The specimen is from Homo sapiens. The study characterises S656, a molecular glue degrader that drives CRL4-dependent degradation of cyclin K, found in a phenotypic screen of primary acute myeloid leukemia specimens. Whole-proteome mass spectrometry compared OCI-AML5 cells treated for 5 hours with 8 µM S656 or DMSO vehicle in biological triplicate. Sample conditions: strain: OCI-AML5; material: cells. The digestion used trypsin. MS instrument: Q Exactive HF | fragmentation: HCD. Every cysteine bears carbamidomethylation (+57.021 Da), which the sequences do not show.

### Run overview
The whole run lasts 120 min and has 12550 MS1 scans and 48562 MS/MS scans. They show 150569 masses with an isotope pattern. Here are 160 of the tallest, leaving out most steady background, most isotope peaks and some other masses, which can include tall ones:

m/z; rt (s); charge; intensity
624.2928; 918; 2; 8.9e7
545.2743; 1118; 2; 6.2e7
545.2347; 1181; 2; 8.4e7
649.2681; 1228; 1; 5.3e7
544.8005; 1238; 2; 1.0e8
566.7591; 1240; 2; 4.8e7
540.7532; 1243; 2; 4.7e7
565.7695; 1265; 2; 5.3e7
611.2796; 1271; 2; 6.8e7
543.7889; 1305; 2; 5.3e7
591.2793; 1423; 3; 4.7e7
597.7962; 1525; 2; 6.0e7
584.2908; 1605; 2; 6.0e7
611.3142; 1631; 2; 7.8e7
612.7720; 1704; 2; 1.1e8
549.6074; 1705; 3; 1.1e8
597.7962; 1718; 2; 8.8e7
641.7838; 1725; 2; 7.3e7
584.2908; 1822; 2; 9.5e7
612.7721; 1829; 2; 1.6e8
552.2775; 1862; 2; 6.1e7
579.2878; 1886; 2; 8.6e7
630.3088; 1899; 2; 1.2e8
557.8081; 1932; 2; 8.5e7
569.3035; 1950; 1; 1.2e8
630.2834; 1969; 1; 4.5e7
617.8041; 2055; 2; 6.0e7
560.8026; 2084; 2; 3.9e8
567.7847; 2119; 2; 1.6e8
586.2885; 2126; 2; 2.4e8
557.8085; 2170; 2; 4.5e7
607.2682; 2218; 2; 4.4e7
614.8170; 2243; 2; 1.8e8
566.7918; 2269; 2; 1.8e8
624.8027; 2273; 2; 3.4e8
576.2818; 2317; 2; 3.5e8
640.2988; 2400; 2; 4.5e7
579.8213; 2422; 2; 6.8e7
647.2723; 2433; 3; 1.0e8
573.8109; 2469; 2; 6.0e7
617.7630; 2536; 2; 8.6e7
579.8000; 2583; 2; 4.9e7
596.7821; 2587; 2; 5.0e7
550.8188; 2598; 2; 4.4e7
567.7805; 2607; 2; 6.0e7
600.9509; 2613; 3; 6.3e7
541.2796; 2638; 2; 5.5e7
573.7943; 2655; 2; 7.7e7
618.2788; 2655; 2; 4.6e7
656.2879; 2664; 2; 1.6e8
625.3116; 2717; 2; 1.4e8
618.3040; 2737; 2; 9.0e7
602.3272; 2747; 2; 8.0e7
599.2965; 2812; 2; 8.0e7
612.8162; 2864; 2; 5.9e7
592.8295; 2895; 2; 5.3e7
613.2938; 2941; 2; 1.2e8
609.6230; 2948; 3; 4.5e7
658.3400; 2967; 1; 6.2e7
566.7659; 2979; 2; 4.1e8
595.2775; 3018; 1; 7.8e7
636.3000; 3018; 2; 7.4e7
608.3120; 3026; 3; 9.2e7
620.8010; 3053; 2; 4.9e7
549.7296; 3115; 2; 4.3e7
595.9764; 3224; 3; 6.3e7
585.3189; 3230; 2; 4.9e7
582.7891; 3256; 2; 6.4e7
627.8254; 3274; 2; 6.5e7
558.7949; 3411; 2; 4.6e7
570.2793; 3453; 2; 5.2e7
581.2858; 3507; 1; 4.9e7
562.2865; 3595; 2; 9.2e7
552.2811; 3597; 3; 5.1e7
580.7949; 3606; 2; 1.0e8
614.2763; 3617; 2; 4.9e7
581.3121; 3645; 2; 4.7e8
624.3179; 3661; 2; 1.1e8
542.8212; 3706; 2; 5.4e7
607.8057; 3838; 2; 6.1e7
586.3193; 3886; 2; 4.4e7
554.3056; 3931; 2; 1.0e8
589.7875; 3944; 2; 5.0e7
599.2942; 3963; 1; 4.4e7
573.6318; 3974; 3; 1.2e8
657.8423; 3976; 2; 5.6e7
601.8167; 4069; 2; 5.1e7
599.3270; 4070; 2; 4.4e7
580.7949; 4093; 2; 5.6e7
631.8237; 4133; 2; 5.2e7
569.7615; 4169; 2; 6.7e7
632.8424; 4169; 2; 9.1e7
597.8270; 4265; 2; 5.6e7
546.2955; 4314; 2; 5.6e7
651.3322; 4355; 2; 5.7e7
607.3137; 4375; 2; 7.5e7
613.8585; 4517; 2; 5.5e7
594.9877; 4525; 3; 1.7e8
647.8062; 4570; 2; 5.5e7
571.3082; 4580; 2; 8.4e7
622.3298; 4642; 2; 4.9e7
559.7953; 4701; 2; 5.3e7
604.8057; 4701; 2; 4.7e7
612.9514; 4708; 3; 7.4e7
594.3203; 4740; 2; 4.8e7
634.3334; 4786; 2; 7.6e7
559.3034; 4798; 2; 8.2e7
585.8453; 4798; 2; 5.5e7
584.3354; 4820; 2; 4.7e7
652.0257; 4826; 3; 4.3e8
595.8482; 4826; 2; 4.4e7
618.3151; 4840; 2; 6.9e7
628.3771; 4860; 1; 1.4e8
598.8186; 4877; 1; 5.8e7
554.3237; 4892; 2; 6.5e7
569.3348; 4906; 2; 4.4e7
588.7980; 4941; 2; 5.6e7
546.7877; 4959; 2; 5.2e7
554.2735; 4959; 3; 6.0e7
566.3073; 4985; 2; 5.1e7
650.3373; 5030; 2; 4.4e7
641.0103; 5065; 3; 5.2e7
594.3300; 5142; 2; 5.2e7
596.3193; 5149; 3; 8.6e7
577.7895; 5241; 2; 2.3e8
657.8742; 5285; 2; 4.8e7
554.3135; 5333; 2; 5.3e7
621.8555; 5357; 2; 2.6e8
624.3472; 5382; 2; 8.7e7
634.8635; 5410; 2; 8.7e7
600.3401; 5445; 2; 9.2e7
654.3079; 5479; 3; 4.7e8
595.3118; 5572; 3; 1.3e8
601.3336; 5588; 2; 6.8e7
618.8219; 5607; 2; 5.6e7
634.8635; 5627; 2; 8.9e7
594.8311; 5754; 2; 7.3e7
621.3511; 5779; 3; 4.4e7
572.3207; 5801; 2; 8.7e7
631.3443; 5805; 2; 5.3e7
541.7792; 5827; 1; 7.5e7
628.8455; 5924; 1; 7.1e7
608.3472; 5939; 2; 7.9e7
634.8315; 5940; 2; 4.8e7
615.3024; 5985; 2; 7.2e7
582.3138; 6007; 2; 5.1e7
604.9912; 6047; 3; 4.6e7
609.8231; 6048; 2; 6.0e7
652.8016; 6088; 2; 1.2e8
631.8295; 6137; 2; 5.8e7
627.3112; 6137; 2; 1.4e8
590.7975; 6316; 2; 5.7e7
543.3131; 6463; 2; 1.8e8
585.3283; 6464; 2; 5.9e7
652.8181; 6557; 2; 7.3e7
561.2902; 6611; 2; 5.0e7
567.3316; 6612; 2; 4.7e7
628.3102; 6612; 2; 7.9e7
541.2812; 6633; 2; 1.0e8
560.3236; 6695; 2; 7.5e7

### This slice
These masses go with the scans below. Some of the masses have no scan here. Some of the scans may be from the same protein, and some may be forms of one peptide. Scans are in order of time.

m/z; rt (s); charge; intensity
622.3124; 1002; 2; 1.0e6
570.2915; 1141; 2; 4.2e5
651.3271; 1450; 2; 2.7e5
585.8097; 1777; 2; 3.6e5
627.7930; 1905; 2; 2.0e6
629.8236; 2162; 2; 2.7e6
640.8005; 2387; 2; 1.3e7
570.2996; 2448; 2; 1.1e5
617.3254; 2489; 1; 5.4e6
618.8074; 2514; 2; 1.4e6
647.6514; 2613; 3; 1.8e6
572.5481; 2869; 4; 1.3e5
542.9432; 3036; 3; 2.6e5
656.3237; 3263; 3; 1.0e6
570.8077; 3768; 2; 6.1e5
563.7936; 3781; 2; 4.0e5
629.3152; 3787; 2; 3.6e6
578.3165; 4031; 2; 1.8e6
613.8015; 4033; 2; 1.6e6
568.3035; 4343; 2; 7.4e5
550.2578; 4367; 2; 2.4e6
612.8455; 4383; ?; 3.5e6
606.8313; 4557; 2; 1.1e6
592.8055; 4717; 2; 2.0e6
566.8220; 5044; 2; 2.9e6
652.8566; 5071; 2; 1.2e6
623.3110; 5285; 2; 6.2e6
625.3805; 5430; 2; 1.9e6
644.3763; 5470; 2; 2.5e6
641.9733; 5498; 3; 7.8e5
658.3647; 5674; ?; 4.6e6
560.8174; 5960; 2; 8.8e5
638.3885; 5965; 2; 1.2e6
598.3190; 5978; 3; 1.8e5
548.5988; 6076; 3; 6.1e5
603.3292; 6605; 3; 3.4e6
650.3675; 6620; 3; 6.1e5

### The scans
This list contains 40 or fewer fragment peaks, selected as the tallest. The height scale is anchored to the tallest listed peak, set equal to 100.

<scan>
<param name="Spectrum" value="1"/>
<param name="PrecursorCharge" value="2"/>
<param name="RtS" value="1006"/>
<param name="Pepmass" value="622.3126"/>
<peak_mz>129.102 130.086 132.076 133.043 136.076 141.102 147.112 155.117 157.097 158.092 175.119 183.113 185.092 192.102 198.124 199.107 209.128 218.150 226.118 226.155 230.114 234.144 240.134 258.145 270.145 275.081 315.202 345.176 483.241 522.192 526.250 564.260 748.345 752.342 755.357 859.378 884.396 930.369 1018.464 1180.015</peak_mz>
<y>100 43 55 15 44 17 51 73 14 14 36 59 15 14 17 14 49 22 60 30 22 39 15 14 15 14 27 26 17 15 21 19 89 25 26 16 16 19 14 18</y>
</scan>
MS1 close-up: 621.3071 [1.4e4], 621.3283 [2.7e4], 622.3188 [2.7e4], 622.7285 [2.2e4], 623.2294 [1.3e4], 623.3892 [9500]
Peak annotations:
147.11,y1 +K
1018.46,y9
226.16,b2 +(+26)-AK
129.10,y1-18
130.09,y1-17
258.15,y2-18
209.13,b2-17
240.13,b5-18^2
Ranked matches:
* (+26)-AKEAAEQDVEK [0.25]
Protein: Large ribosomal subunit protein eL13 (RPL13, P26373), if the peptide is right

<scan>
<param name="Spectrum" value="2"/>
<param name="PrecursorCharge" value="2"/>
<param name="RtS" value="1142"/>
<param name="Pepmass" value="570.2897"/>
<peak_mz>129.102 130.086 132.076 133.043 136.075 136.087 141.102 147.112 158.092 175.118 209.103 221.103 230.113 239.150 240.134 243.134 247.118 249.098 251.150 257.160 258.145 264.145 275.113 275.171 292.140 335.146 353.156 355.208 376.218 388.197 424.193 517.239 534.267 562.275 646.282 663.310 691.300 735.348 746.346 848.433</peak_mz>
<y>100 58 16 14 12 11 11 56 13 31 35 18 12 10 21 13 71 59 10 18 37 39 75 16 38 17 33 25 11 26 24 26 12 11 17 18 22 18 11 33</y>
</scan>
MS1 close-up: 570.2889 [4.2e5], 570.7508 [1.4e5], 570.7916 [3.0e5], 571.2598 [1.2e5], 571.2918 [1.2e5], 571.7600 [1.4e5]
Peak annotations:
147.11,y1 +K
275.17,y2 +Q
376.22,y3 +T
735.35,y6 +EET
848.43,y7 +L
292.14,b2 +(+26)-QH
534.27,b4 +LE
663.31,b5 +E
129.10,y1-18
130.09,y1-17
257.16,y2-18
258.15,y2-17
275.11,b2-17
388.20,b3-17
517.24,b4-17
646.28,b5-17
746.35,b6-18
264.15,a2
230.11,internal TQ
243.13,internal LE
251.15,internal HL
Ranked matches:
* (+26)-QHLEETTQK [0.80]
Protein: Nucleoprotein TPR (TPR, P12270), if the peptide is right

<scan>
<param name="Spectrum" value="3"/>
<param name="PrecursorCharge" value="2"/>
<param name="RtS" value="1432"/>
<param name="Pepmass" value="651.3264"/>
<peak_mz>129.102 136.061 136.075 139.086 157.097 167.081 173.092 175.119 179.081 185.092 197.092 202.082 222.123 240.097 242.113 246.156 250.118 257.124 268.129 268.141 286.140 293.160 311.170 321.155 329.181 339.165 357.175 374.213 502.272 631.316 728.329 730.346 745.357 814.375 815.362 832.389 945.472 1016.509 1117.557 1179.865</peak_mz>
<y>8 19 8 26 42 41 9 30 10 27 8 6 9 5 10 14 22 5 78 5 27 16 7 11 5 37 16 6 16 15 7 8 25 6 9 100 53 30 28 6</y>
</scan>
Peak annotations:
175.12,y1 +R
246.16,y2 +A
374.21,y3 +Q
502.27,y4 +Q
631.32,y5 +E
745.36,y6 +N
832.39,y7 +S
945.47,y8 +L
1016.51,y9 +A
1117.56,y10 +T
185.09,b2 +(+26)-AS
286.14,b3 +T
357.18,b4 +A
728.33,y6-17
814.38,y7-18
815.36,y7-17
167.08,b2-18
268.13,b3-18
339.17,b4-18
157.10,a2
329.18,a4
173.09,internal TA
202.08,internal SN
257.12,internal QQ
Ranked matches:
* (+26)-ASTALSNEQQAR [0.90]
Protein: Nucleoprotein TPR (TPR, P12270)

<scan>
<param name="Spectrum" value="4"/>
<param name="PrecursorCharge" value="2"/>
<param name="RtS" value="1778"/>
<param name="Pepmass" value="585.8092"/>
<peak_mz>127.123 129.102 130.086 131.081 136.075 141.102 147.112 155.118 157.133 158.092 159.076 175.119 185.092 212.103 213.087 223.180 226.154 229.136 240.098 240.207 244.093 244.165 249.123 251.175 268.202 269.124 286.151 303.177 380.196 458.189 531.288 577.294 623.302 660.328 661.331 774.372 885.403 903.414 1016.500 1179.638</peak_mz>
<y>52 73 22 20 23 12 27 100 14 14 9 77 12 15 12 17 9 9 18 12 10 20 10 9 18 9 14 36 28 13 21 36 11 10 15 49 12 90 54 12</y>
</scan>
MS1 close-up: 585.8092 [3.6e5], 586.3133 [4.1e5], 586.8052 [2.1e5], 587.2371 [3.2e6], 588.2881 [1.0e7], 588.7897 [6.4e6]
Peak annotations:
175.12,y1 +R
303.18,y2 +Q
531.29,y4 +VE
660.33,y5 +E
774.37,y6 +N
903.41,y7 +E
1016.50,y8 +L
155.12,b1 +(+26)-K
268.20,b2 +L
158.09,y1-17
286.15,y2-17
885.40,y7-18
251.18,b2-17
623.30,b5-17
127.12,a1
240.21,a2
577.29,precursor-17^2
244.09,internal EN
Ranked matches:
* (+26)-KLENEVEQR [0.90]
Protein: Nucleoprotein TPR (TPR, P12270)

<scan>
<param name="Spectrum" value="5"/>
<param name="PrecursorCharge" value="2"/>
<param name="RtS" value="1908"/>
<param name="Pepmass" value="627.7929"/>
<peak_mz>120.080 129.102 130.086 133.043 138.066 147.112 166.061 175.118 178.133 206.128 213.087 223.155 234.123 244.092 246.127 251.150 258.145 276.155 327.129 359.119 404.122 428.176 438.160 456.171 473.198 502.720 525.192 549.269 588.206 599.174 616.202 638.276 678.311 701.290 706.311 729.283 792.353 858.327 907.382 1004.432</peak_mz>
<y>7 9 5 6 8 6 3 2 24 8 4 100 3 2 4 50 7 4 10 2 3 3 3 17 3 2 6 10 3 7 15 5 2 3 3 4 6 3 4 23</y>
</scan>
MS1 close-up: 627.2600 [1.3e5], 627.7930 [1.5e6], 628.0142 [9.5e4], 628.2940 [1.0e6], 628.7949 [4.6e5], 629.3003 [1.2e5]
Peak annotations:
147.11,y1 +K
276.16,y2 +E
549.27,y4 +CI
678.31,y5 +E
792.35,y6 +N
907.38,y7 +D
1004.43,y8 +P
502.72,y8^2
251.15,b2 +HL
706.31,b6
129.10,y1-18
130.09,y1-17
258.15,y2-18
223.16,a2
213.09,internal PD
244.09,internal NE
327.13,internal PDN
359.12,internal DNE
404.12,internal NEC
456.17,internal PDNE
616.20,internal PDNEC
729.28,internal PDNECI
133.04,Imm-C(cam)
Ranked matches:
* HLPDNECIEK [0.99]
Protein: Arginine--tRNA ligase, cytoplasmic (RARS1, P54136)

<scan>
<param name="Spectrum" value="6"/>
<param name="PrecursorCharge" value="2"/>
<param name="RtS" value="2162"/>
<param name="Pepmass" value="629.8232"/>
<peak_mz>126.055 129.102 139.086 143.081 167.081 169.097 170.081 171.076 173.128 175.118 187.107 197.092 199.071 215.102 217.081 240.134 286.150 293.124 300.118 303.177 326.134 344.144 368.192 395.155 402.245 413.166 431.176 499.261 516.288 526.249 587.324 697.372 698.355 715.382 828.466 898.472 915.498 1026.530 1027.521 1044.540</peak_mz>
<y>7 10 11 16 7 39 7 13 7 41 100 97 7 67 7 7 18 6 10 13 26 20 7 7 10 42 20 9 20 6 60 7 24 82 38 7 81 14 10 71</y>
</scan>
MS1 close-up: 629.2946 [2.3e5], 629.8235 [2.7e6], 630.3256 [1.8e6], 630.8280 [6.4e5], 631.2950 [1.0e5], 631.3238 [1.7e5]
Peak annotations:
175.12,y1 +R
303.18,y2 +Q
402.25,y3 +V
516.29,y4 +N
587.32,y5 +A
715.38,y6 +Q
828.47,y7 +L
915.50,y8 +S
1044.54,y9 +E
215.10,b2 +(+26)-ST
344.14,b3 +E
431.18,b4 +S
286.15,y2-17
499.26,y4-17
698.36,y6-17
898.47,y8-17
1026.53,y9-18
1027.52,y9-17
197.09,b2-18
326.13,b3-18
413.17,b4-18
526.25,b5-18
187.11,a2
199.07,internal ES-18
217.08,internal ES
Ranked matches:
* (+26)-STESLQANVQR [0.90]
Protein: Large ribosomal subunit protein eL13 (RPL13, P26373)

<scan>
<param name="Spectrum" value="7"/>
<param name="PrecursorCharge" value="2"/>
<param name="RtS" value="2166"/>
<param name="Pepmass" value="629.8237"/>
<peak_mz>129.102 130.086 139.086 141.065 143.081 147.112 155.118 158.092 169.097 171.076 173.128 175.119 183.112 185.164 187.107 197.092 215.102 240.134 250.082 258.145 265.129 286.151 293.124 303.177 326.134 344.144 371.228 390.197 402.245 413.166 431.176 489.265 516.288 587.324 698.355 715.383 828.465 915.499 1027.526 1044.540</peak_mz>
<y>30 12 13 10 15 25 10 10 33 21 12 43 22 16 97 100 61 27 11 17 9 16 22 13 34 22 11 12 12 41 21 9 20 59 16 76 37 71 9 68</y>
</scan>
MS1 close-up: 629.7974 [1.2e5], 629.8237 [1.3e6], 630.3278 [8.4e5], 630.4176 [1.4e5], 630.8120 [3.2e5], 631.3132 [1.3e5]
The same precursor as scan 6 and at about the same time. Recurring here: scan 6's y2, y3, y4, y5, y6, y7, y8 and y9.
Peak annotations:
175.12,y1 +R
303.18,y2 +Q
402.25,y3 +V
516.29,y4 +N
587.32,y5 +A
715.38,y6 +Q
828.47,y7 +L
915.50,y8 +S
1044.54,y9 +E
215.10,b2 +(+26)-ST
344.14,b3 +E
431.18,b4 +S
158.09,y1-17
286.15,y2-17
698.36,y6-17
197.09,b2-18
326.13,b3-18
413.17,b4-18
187.11,a2
Ranked matches:
* (+26)-STESLQANVQR [0.90]
Protein: Large ribosomal subunit protein eL13 (RPL13, P26373)

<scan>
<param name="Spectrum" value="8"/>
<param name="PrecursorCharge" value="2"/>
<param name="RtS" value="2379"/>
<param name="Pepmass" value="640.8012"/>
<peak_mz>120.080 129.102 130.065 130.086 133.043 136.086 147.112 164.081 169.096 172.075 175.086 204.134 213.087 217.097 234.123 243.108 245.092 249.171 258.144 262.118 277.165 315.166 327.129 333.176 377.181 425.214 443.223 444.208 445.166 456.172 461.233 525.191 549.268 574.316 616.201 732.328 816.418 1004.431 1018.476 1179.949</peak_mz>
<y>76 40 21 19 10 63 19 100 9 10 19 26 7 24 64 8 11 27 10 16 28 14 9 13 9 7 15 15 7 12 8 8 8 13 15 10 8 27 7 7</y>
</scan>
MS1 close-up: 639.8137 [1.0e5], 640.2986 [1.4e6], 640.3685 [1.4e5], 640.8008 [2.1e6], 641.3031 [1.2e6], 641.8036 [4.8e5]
Peak annotations:
147.11,y1 +K
204.13,y2 +G
333.18,y3 +E
461.23,y4 +Q
574.32,y5 +L
816.42,y7 +NQ
1018.48,y9 +SD
262.12,b2 +NF
129.10,y1-18
130.09,y1-17
315.17,y3-18
443.22,y4-18
444.21,y4-17
245.09,b2-17
234.12,a2
445.17,internal SDNQ
120.08,Imm-F
Ranked matches:
* NFSDNQLQEGK selected as M+1 [0.90]
Protein: Transgelin-2 (TAGLN2, P37802)

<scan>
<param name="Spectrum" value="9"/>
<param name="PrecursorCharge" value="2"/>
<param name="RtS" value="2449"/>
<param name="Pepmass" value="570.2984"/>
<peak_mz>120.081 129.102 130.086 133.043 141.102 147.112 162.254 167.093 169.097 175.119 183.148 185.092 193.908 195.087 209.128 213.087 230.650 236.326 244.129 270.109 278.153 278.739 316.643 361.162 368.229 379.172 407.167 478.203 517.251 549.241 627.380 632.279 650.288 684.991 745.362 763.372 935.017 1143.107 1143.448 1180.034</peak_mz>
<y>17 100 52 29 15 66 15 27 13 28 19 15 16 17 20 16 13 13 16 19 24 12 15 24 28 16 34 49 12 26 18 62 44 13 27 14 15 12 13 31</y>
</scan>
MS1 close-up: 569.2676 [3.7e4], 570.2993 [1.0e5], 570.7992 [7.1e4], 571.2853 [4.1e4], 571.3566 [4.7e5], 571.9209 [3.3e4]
Peak annotations:
147.11,y1 +K
278.15,y2 +M
213.09,b2 +(+26)-AD
270.11,b3 +G
407.17,b4 +H
478.20,b5 +A
549.24,b6 +A
650.29,b7 +T
763.37,b8 +L
129.10,y1-18
130.09,y1-17
632.28,b7-18
316.64,b7-18^2
745.36,b8-18
185.09,a2
379.17,a4
167.09,internal GH-28
195.09,internal GH
244.13,internal AAT
Ranked matches:
* (+26)-ADGHAATLVMK [0.90]
Protein: Conserved oligomeric Golgi complex subunit 7 (COG7, P83436)

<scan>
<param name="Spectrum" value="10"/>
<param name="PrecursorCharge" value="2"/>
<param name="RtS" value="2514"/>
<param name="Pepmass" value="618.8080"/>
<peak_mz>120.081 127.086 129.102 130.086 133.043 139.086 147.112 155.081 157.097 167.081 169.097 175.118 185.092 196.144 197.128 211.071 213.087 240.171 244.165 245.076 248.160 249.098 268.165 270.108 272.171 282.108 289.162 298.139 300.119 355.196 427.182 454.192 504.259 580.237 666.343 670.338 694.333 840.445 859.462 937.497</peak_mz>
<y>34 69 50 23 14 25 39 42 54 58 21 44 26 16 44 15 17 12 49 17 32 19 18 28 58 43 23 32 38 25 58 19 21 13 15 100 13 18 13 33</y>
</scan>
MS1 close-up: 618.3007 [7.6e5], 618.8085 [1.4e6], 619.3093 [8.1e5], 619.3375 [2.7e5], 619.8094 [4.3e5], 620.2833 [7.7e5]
Peak annotations:
147.11,y1 +K
244.17,y2 +P
670.34,y6
840.45,y8 +GL
937.50,y9 +P
185.09,b2 +(+26)-AS
300.12,b3 +D
454.19,b5 +PG
129.10,y1-18
130.09,y1-17
355.20,y3-18
167.08,b2-18
282.11,b3-18
157.10,a2
127.09,internal PG-28
155.08,internal PG
169.10,internal PA
213.09,internal DP
268.17,internal PGL
270.11,internal DPG
298.14,internal PAE
427.18,internal PAEE
Ranked matches:
* (+26)-ASDPGLPAEEPK [0.85]
Protein: Multifunctional protein CAD (CAD, P27708)

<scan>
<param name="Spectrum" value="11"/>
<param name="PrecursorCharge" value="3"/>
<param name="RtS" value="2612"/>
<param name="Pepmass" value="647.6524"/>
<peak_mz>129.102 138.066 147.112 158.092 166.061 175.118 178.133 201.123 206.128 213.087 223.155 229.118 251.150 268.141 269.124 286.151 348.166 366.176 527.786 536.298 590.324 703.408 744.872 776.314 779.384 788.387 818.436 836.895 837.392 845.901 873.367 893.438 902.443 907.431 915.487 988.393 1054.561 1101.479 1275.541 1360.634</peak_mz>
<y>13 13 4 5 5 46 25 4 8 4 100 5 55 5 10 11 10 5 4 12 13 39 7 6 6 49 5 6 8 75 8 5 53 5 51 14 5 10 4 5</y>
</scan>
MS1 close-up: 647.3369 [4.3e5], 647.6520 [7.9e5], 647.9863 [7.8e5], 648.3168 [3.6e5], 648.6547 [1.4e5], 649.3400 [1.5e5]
Peak annotations:
175.12,y1 +R
590.32,y5
703.41,y6 +I
818.44,y7 +D
915.49,y8 +P
536.30,y9^2 +R
744.87,y13^2
788.39,y14^2 +S
845.90,y15^2 +D
902.44,y16^2 +L
251.15,b2 +HL
366.18,b3 +D
158.09,y1-17
286.15,y2-17
1054.56,y9-17
527.79,y9-17^2
779.38,y14-18^2
836.90,y15-18^2
837.39,y15-17^2
893.44,y16-18^2
348.17,b3-18
223.16,a2
201.12,internal IS
213.09,internal PD
229.12,internal LD
Ranked matches:
* HLDSSSNERPDISSIQR [0.99]
Protein: Cytosolic purine 5'-nucleotidase (NT5C2, P49902)

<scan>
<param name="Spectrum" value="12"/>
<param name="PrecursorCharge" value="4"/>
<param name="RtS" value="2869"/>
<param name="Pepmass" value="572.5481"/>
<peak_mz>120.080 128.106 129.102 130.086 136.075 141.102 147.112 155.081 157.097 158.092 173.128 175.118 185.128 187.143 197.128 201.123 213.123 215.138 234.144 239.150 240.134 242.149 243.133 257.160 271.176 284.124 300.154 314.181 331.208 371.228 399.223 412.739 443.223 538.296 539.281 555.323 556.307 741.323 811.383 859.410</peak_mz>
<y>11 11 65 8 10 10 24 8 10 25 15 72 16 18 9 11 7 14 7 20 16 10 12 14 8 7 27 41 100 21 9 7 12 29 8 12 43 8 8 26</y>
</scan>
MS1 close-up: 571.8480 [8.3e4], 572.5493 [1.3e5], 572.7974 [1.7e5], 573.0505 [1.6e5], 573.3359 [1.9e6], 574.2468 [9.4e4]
Peak annotations:
147.11,y1 +K
234.14,y2 +S
859.41,y17^2
201.12,b2 +VT
129.10,y1-18
130.09,y1-17
173.13,a2
Ranked matches:
* VTLQKPGESSGEGLRPQMASSK [0.60]
Protein: Mediator of RNA polymerase II transcription subunit 1 (MED1, Q15648), if the peptide is right

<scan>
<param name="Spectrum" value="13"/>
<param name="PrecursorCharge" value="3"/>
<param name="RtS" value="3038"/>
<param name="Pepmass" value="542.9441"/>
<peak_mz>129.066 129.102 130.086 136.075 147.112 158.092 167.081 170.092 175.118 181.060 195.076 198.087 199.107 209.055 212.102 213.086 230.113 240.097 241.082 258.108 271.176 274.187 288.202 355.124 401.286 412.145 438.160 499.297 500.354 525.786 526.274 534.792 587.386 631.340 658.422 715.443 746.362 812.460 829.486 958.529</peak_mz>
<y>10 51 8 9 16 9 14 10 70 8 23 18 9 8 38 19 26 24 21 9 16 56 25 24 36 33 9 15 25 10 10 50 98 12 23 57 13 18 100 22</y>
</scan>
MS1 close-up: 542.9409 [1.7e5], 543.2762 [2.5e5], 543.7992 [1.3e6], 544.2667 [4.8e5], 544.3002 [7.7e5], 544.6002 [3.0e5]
Peak annotations:
175.12,y1 +R
274.19,y2 +V
631.34,y5 +ELD
746.36,y6 +D
198.09,b2 +(+26)-NG
158.09,y1-17
181.06,b2-17
170.09,a2
Ranked matches:
* (+26)-NGALDQQKDELDVR [0.35]
Protein: Nucleoprotein TPR (TPR, P12270), if the peptide is right

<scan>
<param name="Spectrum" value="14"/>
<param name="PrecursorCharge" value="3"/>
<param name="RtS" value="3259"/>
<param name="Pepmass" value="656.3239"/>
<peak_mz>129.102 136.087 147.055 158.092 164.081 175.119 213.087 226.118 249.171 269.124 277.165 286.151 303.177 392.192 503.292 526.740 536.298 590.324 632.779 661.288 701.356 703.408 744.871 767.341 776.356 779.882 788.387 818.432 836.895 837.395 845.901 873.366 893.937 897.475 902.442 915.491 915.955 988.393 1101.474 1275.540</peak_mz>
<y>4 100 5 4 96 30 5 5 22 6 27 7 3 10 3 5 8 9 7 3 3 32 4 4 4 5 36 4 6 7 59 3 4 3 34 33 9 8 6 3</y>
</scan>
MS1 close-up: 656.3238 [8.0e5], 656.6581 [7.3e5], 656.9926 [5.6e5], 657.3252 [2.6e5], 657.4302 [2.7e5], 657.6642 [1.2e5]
Against scan 11, this peptide measures about 26.01 Da heavier. The peaks in common include scan 11's y6, y7, y8, y9^2, y13^2, y14^2, y15^2 and y16^2. Shifted by that mass: that scan's b2 to 277.17, b3 to 392.19.
Peak annotations:
175.12,y1 +R
303.18,y2 +Q
503.29,y4 +SI
590.32,y5 +S
703.41,y6 +I
818.43,y7 +D
915.49,y8 +P
536.30,y9^2 +R
701.36,y12^2 +SNE
744.87,y13^2 +S
788.39,y14^2 +S
845.90,y15^2 +D
902.44,y16^2 +L
164.08,b1 +(+26)-H
277.17,b2 +L
392.19,b3 +D
526.74,b9^2
632.78,b11^2 +PD
776.36,b14^2 +ISS
158.09,y1-17
286.15,y2-17
897.48,y8-18
836.90,y15-18^2
837.40,y15-17^2
893.94,y16-17^2
136.09,a1
249.17,a2
213.09,internal PD
Ranked matches:
* (+26)-HLDSSSNERPDISSIQR [0.85]
Protein: Cytosolic purine 5'-nucleotidase (NT5C2, P49902)

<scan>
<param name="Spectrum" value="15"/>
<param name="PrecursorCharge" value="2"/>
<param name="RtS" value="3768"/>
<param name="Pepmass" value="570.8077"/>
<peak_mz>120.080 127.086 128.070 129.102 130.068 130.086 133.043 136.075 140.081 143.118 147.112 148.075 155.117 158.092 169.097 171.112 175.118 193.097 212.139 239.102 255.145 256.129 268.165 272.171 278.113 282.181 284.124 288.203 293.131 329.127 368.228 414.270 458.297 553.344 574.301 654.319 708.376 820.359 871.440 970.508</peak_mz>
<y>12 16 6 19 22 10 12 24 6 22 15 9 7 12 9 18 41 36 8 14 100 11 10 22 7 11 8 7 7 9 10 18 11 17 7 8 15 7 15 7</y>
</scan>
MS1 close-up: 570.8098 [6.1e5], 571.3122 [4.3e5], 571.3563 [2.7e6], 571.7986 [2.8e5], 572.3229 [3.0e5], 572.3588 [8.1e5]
Peak annotations:
147.11,y1 +K
414.27,y4 +PAV
574.30,y5 +C
284.12,b2 +(+26)-QE
129.10,y1-18
130.09,y1-17
127.09,a1
256.13,a2
133.04,Imm-C(cam)
Ranked matches:
* (+26)-QELGICPAVK [0.40]
Protein: Multifunctional protein CAD (CAD, P27708), if the peptide is right

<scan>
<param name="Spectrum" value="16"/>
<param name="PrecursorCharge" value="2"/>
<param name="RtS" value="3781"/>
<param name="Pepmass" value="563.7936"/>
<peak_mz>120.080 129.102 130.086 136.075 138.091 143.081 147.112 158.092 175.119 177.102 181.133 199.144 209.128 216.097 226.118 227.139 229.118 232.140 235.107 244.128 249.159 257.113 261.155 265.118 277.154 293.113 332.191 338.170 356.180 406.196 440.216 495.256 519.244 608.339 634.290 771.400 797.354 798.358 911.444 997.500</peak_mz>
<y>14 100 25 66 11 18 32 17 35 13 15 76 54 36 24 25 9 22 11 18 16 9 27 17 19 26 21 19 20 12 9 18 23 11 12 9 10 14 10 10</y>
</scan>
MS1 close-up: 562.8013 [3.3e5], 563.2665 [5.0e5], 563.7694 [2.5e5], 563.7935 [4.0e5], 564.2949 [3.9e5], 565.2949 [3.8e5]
Peak annotations:
147.11,y1 +K
261.16,y2 +N
332.19,y3 +A
495.26,y4 +Y
608.34,y5 +L
771.40,y6 +Y
227.14,b2 +(+26)-VT
356.18,b3 +E
519.24,b4 +Y
129.10,y1-18
130.09,y1-17
244.13,y2-17
209.13,b2-18
338.17,b3-18
199.14,a2
235.11,internal YA
249.16,internal YL-28
265.12,internal EY-28
277.15,internal YL
293.11,internal EY
406.20,internal EYL
440.22,internal YLY
136.08,Imm-Y
Ranked matches:
* (+26)-VTEYLYANK [0.90]
Protein: NAD-dependent malic enzyme, mitochondrial (ME2, P23368)

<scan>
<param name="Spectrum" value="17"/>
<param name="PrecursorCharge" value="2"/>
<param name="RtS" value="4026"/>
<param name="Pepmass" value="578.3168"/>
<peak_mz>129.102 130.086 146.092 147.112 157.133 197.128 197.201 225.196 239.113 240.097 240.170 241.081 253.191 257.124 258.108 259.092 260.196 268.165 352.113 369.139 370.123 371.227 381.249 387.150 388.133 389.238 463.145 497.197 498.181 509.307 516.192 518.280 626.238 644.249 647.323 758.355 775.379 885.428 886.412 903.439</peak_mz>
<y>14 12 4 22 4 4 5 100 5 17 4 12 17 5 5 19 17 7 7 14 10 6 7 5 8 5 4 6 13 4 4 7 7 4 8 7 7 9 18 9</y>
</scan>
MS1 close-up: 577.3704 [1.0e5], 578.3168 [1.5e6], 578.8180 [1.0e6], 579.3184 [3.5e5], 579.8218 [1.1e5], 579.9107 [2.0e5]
Peak annotations:
147.11,y1 +K
260.20,y2 +I
389.24,y3 +E
518.28,y4 +E
647.32,y5 +E
775.38,y6 +Q
903.44,y7 +Q
253.19,b2 +(+26)-LL
381.25,b3 +Q
509.31,b4 +Q
129.10,y1-18
130.09,y1-17
371.23,y3-18
758.36,y6-17
885.43,y7-18
886.41,y7-17
225.20,a2
240.10,internal QE-18
241.08,internal EE-18
257.12,internal QQ
258.11,internal QE
259.09,internal EE
369.14,internal QEE-18
370.12,internal EEE-18
387.15,internal QEE
388.13,internal EEE
516.19,internal QEEE
Ranked matches:
* (+26)-LLQQEEEIK [0.85]
Protein: Arginine--tRNA ligase, cytoplasmic (RARS1, P54136)

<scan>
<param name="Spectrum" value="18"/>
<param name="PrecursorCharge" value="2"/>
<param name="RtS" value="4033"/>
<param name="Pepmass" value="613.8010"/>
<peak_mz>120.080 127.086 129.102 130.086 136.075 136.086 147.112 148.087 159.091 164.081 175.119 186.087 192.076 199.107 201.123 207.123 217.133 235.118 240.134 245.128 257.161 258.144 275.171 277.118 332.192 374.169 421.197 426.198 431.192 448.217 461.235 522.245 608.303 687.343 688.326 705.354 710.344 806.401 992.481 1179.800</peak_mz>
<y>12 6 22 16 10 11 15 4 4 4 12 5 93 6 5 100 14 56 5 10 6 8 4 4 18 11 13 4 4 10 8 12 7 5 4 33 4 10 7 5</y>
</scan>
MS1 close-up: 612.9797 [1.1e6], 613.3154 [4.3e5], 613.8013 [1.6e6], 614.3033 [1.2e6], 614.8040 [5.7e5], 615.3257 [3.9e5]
Peak annotations:
147.11,y1 +K
275.17,y2 +Q
332.19,y3 +G
461.24,y4 +E
608.30,y5 +F
705.35,y6 +P
806.40,y7 +T
992.48,y8 +W
235.12,b2 +(+26)-AH
421.20,b3 +W
522.25,b4 +T
129.10,y1-18
130.09,y1-17
257.16,y2-18
258.14,y2-17
687.34,y6-18
688.33,y6-17
207.12,a2
186.09,internal GQ
199.11,internal TP
217.13,internal PF-28
245.13,internal PF
277.12,internal FE
374.17,internal PFE
431.19,internal PFEG
120.08,Imm-F
159.09,Imm-W
Ranked matches:
* (+26)-AHWTPFEGQK [0.90]
Protein: Multifunctional protein CAD (CAD, P27708)

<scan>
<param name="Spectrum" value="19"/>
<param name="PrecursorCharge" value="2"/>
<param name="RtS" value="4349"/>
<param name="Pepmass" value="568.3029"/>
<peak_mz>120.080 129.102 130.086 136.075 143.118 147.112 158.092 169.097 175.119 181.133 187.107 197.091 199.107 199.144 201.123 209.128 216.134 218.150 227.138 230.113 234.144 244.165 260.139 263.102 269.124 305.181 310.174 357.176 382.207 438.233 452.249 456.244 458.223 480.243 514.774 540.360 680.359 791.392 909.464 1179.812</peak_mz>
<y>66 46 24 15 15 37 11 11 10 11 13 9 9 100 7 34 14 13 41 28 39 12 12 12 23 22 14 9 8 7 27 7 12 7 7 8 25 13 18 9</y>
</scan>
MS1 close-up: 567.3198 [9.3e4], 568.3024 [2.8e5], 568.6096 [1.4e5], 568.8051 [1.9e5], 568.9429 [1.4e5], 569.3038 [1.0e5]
Peak annotations:
147.11,y1 +K
234.14,y2 +S
305.18,y3 +A
452.25,y4 +F
680.36,y6 +LD
909.46,y8 +TQ
227.14,b2 +(+26)-IS
456.24,b4 +TQ
129.10,y1-18
130.09,y1-17
216.13,y2-18
791.39,y7-17
209.13,b2-18
310.17,b3-18
438.23,b4-18
199.14,a2
230.11,internal TQ
263.10,internal DF
357.18,internal QLD
458.22,internal TQLD
120.08,Imm-F
Ranked matches:
* (+26)-ISTQLDFASK [0.90]
Protein: Nucleoprotein TPR (TPR, P12270)

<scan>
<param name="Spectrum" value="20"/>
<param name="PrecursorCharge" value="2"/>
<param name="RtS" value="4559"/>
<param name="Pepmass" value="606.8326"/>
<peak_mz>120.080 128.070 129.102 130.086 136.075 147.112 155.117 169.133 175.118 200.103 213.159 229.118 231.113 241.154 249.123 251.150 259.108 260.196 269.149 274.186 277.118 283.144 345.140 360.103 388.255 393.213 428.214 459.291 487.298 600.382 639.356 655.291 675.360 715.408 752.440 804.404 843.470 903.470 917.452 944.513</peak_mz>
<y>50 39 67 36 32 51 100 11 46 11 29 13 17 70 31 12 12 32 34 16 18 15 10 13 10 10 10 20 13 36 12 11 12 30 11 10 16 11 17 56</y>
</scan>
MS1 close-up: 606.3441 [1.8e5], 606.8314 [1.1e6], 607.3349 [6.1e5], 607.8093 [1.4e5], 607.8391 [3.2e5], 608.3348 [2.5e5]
Peak annotations:
175.12,y1 +R
487.30,y4 +QAL
600.38,y5 +I
715.41,y6 +D
843.47,y7 +Q
944.51,y8 +T
269.15,b2 +(+26)-IE
241.15,a2
345.14,internal TQD
428.21,internal DIQA
Ranked matches:
* (+26)-IETQDIQALR [0.80]
Protein: NAD-dependent malic enzyme, mitochondrial (ME2, P23368), if the peptide is right

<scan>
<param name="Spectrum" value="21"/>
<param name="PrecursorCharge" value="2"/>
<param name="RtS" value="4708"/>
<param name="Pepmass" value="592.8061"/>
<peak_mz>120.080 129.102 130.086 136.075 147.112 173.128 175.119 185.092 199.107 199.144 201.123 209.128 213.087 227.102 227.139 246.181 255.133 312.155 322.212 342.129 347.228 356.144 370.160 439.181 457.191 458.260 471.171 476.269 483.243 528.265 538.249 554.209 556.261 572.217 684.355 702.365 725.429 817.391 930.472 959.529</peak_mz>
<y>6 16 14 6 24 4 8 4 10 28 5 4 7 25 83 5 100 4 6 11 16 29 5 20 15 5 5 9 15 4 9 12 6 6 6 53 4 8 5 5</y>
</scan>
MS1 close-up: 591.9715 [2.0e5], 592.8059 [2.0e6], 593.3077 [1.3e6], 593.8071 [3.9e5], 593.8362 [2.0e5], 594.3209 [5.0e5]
Peak annotations:
147.11,y1 +K
246.18,y2 +V
347.23,y3 +T
476.27,y4 +E
702.37,y6 +PE
817.39,y7 +D
930.47,y8 +I
255.13,b2 +(+26)-ID
483.24,b4 +ID
129.10,y1-18
130.09,y1-17
458.26,y4-18
684.36,y6-18
227.14,a2
173.13,internal TV-28
185.09,internal DP-28
199.11,internal PE-28
201.12,internal TV
213.09,internal DP
227.10,internal PE
342.13,internal DPE
356.14,internal PEE
457.19,internal PEET
471.17,internal DPEE
556.26,internal PEETV
Ranked matches:
* (+26)-IDIDPEETVK [0.90]
Protein: UV excision repair protein RAD23 homolog B (RAD23B, P54727)

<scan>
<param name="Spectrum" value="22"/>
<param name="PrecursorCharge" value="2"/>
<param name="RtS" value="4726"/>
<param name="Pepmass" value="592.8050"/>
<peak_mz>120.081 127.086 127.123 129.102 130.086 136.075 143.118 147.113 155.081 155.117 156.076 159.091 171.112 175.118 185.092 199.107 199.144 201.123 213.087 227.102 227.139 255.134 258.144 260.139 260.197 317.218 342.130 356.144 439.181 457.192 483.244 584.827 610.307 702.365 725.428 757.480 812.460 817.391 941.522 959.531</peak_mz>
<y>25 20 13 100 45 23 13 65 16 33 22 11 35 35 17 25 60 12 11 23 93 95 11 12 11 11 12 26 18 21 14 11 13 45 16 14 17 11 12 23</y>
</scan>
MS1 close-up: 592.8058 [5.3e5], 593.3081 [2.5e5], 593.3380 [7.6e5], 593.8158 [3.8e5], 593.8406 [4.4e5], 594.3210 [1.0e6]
Peak annotations:
147.11,y1 +K
702.37,y6
817.39,y7 +D
255.13,b2 +(+26)-ID
483.24,b4 +ID
129.10,y1-18
130.09,y1-17
227.14,a2
342.13,internal DPE
356.14,internal PEE
457.19,internal PEET
Ranked matches:
* (+26)-IDIDPEETVK [0.40]
Protein: UV excision repair protein RAD23 homolog B (RAD23B, P54727), if the peptide is right

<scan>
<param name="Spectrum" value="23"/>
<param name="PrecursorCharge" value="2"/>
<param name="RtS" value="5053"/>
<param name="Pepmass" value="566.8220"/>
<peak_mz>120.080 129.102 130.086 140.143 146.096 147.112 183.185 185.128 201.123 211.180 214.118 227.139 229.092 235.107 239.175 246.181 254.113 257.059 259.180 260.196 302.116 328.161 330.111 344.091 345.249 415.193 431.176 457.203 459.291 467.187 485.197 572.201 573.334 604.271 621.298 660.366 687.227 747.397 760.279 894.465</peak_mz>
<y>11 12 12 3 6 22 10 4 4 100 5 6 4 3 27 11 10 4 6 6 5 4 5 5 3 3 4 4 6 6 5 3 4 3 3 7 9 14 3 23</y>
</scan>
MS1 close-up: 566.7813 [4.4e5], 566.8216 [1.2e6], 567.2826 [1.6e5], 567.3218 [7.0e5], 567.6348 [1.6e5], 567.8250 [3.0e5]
Peak annotations:
147.11,y1 +K
246.18,y2 +V
345.25,y3 +V
459.29,y5 +GG
573.33,y6 +N
660.37,y7 +S
747.40,y8 +S
894.47,y9 +F
239.18,b2 +(+26)-VL
129.10,y1-18
130.09,y1-17
211.18,a2
214.12,internal GGV
229.09,internal NGG
235.11,internal FS
328.16,internal NGGV
120.08,Imm-F
Ranked matches:
* (+26)-VLFSSNGGVVK [0.85]
Protein: Polypyrimidine tract-binding protein 1 (PTBP1, P26599)

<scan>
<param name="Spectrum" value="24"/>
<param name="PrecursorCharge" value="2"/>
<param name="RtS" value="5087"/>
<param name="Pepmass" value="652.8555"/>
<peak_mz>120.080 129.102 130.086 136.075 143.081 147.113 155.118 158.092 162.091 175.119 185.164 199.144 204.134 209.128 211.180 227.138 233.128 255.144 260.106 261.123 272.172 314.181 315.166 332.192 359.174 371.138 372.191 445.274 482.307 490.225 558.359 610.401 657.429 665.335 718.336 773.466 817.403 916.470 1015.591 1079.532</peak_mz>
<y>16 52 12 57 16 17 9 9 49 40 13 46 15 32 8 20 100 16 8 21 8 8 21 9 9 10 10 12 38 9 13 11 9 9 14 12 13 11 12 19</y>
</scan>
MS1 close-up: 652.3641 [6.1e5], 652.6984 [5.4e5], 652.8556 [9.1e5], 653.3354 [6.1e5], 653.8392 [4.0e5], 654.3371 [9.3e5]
Peak annotations:
147.11,y1 +K
204.13,y2 +G
332.19,y3 +Q
445.27,y4 +L
558.36,y5 +L
657.43,y6 +V
261.12,b2 +(+26)-AY
129.10,y1-18
130.09,y1-17
314.18,y3-18
315.17,y3-17
233.13,a2
359.17,internal CVV
136.08,Imm-Y
Ranked matches:
* (+26)-AYQCVVLLQGK [0.85]
Protein: Arginine--tRNA ligase, cytoplasmic (RARS1, P54136)

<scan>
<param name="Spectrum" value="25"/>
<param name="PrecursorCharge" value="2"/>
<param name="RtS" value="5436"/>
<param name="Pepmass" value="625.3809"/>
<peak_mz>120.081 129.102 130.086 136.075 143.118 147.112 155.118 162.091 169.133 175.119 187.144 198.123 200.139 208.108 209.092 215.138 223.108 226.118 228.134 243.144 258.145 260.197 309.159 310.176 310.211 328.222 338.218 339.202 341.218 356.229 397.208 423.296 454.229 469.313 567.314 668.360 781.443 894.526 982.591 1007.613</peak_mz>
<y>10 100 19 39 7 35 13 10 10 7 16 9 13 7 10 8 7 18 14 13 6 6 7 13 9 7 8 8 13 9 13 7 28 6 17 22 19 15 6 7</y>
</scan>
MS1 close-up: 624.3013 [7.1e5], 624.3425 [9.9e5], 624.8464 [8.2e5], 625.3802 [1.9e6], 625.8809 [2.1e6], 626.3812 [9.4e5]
Peak annotations:
147.11,y1 +K
310.18,y2 +Y
397.21,y3 +S
454.23,y4 +G
567.31,y5 +I
668.36,y6 +T
781.44,y7 +L
894.53,y8 +L
1007.61,y9 +I
243.14,b2 +KN
356.23,b3 +I
469.31,b4 +L
129.10,y1-18
130.09,y1-17
226.12,b2-17
338.22,b3-18
339.20,b3-17
187.14,internal LT-28
200.14,internal NI-28
215.14,internal LT
228.13,internal NI
258.15,internal IGS
310.21,internal LLT-18
328.22,internal LLT
341.22,internal NIL
136.08,Imm-Y
Ranked matches:
* KNILLTIGSYK [0.99]
Protein: Multifunctional protein CAD (CAD, P27708)

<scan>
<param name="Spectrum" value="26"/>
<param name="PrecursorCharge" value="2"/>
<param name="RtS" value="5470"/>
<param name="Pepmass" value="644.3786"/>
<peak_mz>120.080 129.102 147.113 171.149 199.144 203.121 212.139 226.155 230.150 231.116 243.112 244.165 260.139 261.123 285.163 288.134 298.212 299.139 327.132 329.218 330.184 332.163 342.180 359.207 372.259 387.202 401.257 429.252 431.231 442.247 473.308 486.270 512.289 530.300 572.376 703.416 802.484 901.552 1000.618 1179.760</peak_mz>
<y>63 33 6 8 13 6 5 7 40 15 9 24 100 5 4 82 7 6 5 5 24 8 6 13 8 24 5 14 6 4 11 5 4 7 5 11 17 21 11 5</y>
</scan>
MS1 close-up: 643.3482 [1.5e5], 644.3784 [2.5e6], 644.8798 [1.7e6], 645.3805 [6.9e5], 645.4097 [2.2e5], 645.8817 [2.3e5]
Peak annotations:
147.11,y1 +K
244.17,y2 +P
372.26,y3 +K
473.31,y4 +T
572.38,y5 +V
703.42,y6 +M
802.48,y7 +V
901.55,y8 +V
1000.62,y9 +V
288.13,b2 +(+26)-NF
387.20,b3 +V
486.27,b4 +V
129.10,y1-18
226.16,y2-18
260.14,a2
359.21,a3
171.15,internal VV-28
199.14,internal VV
203.12,internal VM-28
212.14,internal TK-18
230.15,internal TK
231.12,internal VM
298.21,internal VVV
329.22,internal VTK
330.18,internal VVM
332.16,internal MVT
429.25,internal VVVM
431.23,internal VMVT
120.08,Imm-F
Ranked matches:
* (+26)-NFVVVMVTKPK [0.85]
Protein: UV excision repair protein RAD23 homolog B (RAD23B, P54727)

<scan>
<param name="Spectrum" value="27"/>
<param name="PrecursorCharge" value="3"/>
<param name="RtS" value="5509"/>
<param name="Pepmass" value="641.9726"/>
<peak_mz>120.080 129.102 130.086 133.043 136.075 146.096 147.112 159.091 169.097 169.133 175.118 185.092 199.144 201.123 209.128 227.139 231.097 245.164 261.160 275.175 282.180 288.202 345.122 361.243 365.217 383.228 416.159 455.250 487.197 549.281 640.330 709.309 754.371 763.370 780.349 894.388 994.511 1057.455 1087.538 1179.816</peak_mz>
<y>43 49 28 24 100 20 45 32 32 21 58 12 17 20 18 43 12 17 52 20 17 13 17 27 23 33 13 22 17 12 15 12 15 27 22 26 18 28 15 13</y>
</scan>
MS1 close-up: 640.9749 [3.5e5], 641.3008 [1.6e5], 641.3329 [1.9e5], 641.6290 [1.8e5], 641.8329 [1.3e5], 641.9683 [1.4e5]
Peak annotations:
175.12,y1 +R
288.20,y2 +L
549.28,y4 +CT
709.31,y5 +C
780.35,y6 +A
894.39,y7 +N
1057.46,y8 +Y
227.14,b2 +(+26)-LS
455.25,b4 +LD
640.33,b6 +GQ
754.37,b7 +N
209.13,b2-18
199.14,a2
133.04,Imm-C(cam)
136.08,Imm-Y
Ranked matches:
* (+26)-LSLDGQNIYNACCTLR [0.90]
Protein: Polypyrimidine tract-binding protein 1 (PTBP1, P26599)

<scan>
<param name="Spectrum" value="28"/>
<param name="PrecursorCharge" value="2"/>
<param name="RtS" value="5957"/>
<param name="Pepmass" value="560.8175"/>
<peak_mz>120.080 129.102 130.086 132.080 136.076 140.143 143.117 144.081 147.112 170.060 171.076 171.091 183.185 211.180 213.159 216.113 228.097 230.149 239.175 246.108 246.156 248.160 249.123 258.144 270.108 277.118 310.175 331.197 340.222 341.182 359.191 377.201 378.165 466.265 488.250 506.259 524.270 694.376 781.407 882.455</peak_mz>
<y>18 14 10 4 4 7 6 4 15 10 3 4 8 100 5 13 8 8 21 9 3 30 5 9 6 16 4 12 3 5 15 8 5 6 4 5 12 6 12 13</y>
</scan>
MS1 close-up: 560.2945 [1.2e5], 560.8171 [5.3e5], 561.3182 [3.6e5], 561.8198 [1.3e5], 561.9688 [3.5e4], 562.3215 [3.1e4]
Peak annotations:
147.11,y1 +K
248.16,y2 +T
377.20,y3 +E
524.27,y4 +F
694.38,y6 +GI
781.41,y7 +S
882.46,y8 +T
239.18,b2 +(+26)-VL
340.22,b3 +T
129.10,y1-18
130.09,y1-17
230.15,y2-18
359.19,y3-18
506.26,y4-18
310.18,y5-18^2
466.27,b5-18
211.18,a2
228.10,internal TSG-18
246.11,internal TSG
249.12,internal FE-28
258.14,internal SGI
277.12,internal FE
378.17,internal FET
120.08,Imm-F
Ranked matches:
* (+26)-VLTSGIFETK [0.90]
Protein: Guanine nucleotide-binding protein G(s) subunit alpha isoforms short (GNAS, P63092)

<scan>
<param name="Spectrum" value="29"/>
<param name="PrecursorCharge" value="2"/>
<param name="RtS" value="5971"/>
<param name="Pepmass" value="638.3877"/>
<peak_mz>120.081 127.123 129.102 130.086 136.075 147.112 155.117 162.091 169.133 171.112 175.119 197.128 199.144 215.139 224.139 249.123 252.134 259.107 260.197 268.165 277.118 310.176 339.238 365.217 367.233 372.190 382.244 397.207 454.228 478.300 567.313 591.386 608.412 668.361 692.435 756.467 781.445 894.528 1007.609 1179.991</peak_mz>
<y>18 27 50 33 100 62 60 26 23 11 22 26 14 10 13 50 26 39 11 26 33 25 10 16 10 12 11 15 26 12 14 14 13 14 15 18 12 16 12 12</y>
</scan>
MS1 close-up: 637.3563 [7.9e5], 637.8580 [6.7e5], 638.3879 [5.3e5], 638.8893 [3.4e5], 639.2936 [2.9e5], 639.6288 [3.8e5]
Compared with scan 25, the neutral mass is about 26.01 Da heavier. Recurring here: that scan's y2, y3, y4, y5, y6, y7, y8 and y9. Shifted by that mass: that scan's b3 to 382.24.
Peak annotations:
147.11,y1 +K
310.18,y2 +Y
397.21,y3 +S
454.23,y4 +G
567.31,y5 +I
668.36,y6 +T
781.45,y7 +L
894.53,y8 +L
1007.61,y9 +I
155.12,b1 +(+26)-K
382.24,b3 +NI
608.41,b5 +LL
129.10,y1-18
130.09,y1-17
252.13,b2-17
365.22,b3-17
478.30,b4-17
591.39,b5-17
692.44,b6-17
127.12,a1
171.11,internal IG
197.13,internal LT-18
215.14,internal LT
136.08,Imm-Y
Ranked matches:
* (+26)-KNILLTIGSYK [0.90]
Protein: Multifunctional protein CAD (CAD, P27708)

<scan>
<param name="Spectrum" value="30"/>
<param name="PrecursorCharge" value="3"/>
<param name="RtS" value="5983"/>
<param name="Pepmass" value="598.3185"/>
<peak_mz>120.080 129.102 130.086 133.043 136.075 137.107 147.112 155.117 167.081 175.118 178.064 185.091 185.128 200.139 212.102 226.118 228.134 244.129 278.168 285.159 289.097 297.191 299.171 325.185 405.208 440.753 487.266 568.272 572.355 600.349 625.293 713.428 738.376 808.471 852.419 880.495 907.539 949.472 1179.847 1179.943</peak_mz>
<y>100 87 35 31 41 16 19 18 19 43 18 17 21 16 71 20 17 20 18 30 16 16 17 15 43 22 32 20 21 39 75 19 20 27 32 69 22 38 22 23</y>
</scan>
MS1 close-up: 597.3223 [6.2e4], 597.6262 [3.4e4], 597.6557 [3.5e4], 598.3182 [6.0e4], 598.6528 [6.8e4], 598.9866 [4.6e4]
Peak annotations:
147.11,y1 +K
405.21,y4 +GSN
568.27,y5 +Y
625.29,y6 +G
738.38,y7 +I
852.42,y8 +N
949.47,y9 +P
487.27,b4
600.35,b5 +I
713.43,b6 +L
129.10,y1-18
130.09,y1-17
244.13,y2-17
285.16,b2-17
572.36,a5
200.14,internal NI-28
212.10,internal PN
228.13,internal NI
299.17,internal GQI
325.19,internal PNI
120.08,Imm-F
136.08,Imm-Y
Ranked matches:
* (+26)-FKGQILMPNIGYGSNK [0.85]
Protein: Large ribosomal subunit protein eL32 (RPL32, P62910)

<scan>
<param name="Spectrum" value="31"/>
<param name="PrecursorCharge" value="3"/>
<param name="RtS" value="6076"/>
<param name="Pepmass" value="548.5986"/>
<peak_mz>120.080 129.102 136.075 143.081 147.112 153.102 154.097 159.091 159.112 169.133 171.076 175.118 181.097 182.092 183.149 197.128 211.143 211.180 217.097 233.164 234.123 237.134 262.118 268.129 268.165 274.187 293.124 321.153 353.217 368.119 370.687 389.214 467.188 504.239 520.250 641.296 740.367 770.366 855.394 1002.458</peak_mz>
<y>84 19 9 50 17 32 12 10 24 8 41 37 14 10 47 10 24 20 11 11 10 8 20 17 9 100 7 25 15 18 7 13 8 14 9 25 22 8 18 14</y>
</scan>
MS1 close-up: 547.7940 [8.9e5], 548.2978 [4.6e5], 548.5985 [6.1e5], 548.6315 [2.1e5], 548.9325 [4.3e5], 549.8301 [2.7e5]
Peak annotations:
175.12,y1 +R
274.19,y2 +V
389.21,y3 +D
504.24,y4 +D
641.30,y5 +H
321.15,y5^2
740.37,y6 +V
370.69,y6^2
855.39,y7 +D
1002.46,y8 +F
171.08,b2 +(+26)-SG
268.13,b3 +P
143.08,a2
183.15,internal PL-28
211.14,internal PL
234.12,internal FN-28
237.13,internal VH
262.12,internal FN
268.17,internal GPL
368.12,internal HDD
467.19,internal DVHD
120.08,Imm-F
Ranked matches:
* (+26)-SGPLFNFDVHDDVR [0.85]
Protein: Protein FAM50A (FAM50A, Q14320)

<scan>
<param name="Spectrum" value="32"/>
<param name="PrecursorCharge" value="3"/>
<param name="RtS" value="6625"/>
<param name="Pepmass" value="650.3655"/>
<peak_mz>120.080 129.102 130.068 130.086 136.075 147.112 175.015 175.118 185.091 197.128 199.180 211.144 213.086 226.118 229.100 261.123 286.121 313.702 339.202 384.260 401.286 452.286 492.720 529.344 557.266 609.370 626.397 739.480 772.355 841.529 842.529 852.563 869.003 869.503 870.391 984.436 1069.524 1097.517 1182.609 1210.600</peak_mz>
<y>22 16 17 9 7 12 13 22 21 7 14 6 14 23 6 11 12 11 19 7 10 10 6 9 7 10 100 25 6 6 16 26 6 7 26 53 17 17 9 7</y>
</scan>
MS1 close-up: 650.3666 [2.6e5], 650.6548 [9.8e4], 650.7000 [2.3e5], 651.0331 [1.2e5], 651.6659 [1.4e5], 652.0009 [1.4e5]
Peak annotations:
175.12,y1 +R
401.29,y3 +LI
529.34,y4 +Q
626.40,y5 +P
313.70,y5^2
739.48,y6 +I
852.56,y7 +L
869.00,y15^2
213.09,b2 +(+26)-DA
557.27,b5 +TSR
870.39,b8 +PTD
984.44,b9 +N
492.72,b9^2
1097.52,b10 +I
1210.60,b11 +L
384.26,y3-17
609.37,y5-17
185.09,a2
1069.52,a10
1182.61,a11
211.14,internal IP
226.12,internal PQ
339.20,internal IPQ
452.29,internal LIPQ
869.50,y15^2 iso1
Ranked matches:
* (+26)-DATSRPTDNILIPQLIR [0.80]
Protein: Translocation protein SEC63 homolog (SEC63, Q9UGP8), if the peptide is right

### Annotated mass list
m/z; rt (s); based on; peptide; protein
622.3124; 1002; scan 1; (+26)-AKEAAEQDVEK (only a guess); RPL13, if the peptide is right
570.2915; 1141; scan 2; (+26)-QHLEETTQK (uncertain); TPR, if the peptide is right
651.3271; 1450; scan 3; (+26)-ASTALSNEQQAR; TPR
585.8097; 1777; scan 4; (+26)-KLENEVEQR; TPR
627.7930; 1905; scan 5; HLPDNECIEK; RARS1
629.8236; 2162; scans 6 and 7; (+26)-STESLQANVQR; RPL13
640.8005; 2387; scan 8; NFSDNQLQEGK selected as M+1; TAGLN2
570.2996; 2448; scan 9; (+26)-ADGHAATLVMK; COG7
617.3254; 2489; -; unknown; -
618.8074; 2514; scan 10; (+26)-ASDPGLPAEEPK; CAD
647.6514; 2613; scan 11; HLDSSSNERPDISSIQR; NT5C2
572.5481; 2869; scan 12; VTLQKPGESSGEGLRPQMASSK (uncertain); MED1, if the peptide is right
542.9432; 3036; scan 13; (+26)-NGALDQQKDELDVR (only a guess); TPR, if the peptide is right
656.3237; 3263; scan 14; (+26)-HLDSSSNERPDISSIQR; NT5C2
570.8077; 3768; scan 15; (+26)-QELGICPAVK (only a guess); CAD, if the peptide is right
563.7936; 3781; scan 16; (+26)-VTEYLYANK; ME2
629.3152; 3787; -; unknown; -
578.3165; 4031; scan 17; (+26)-LLQQEEEIK; RARS1
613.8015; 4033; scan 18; (+26)-AHWTPFEGQK; CAD
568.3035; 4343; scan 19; (+26)-ISTQLDFASK; TPR
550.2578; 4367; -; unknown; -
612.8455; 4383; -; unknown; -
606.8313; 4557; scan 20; (+26)-IETQDIQALR (uncertain); ME2, if the peptide is right
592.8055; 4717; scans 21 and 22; (+26)-IDIDPEETVK; RAD23B
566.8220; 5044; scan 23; (+26)-VLFSSNGGVVK; PTBP1
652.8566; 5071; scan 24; (+26)-AYQCVVLLQGK; RARS1
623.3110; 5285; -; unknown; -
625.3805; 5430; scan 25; KNILLTIGSYK; CAD
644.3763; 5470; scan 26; (+26)-NFVVVMVTKPK; RAD23B
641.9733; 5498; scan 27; (+26)-LSLDGQNIYNACCTLR; PTBP1
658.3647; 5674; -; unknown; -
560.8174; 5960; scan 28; (+26)-VLTSGIFETK; GNAS
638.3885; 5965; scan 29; (+26)-KNILLTIGSYK; CAD
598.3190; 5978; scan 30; (+26)-FKGQILMPNIGYGSNK; RPL32
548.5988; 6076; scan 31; (+26)-SGPLFNFDVHDDVR; FAM50A
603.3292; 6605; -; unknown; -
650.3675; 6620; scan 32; (+26)-DATSRPTDNILIPQLIR (uncertain); SEC63, if the peptide is right

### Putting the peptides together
- Scans 3, 4 and 19: 3 peptides of Nucleoprotein TPR (TPR, P12270). These scans cover residues 714-723, 854-862 and 1054-1065 of its 2363 residues. Scans 2 and 13 may belong here too.
- Scans 5, 17 and 24: 3 peptides of Arginine--tRNA ligase, cytoplasmic (RARS1, P54136). These scans cover residues 12-20, 144-153 and 290-300 of its 660 residues.
- Scans 10, 18, 25 and 29: 3 peptides of Multifunctional protein CAD (CAD, P27708). These scans cover residues 1313-1323, 1769-1778 and 1858-1869 of its 2225 residues. Scan 15 may belong here too.
- Scans 21 and 26: 2 peptides of UV excision repair protein RAD23 homolog B (RAD23B, P54727). These scans cover residues 15-24 and 68-78 of its 409 residues. Scan 22 may belong here too.
- Scans 23 and 27: 2 peptides of Polypyrimidine tract-binding protein 1 (PTBP1, P26599). These scans cover residues 239-254 and 498-508 of its 557 residues.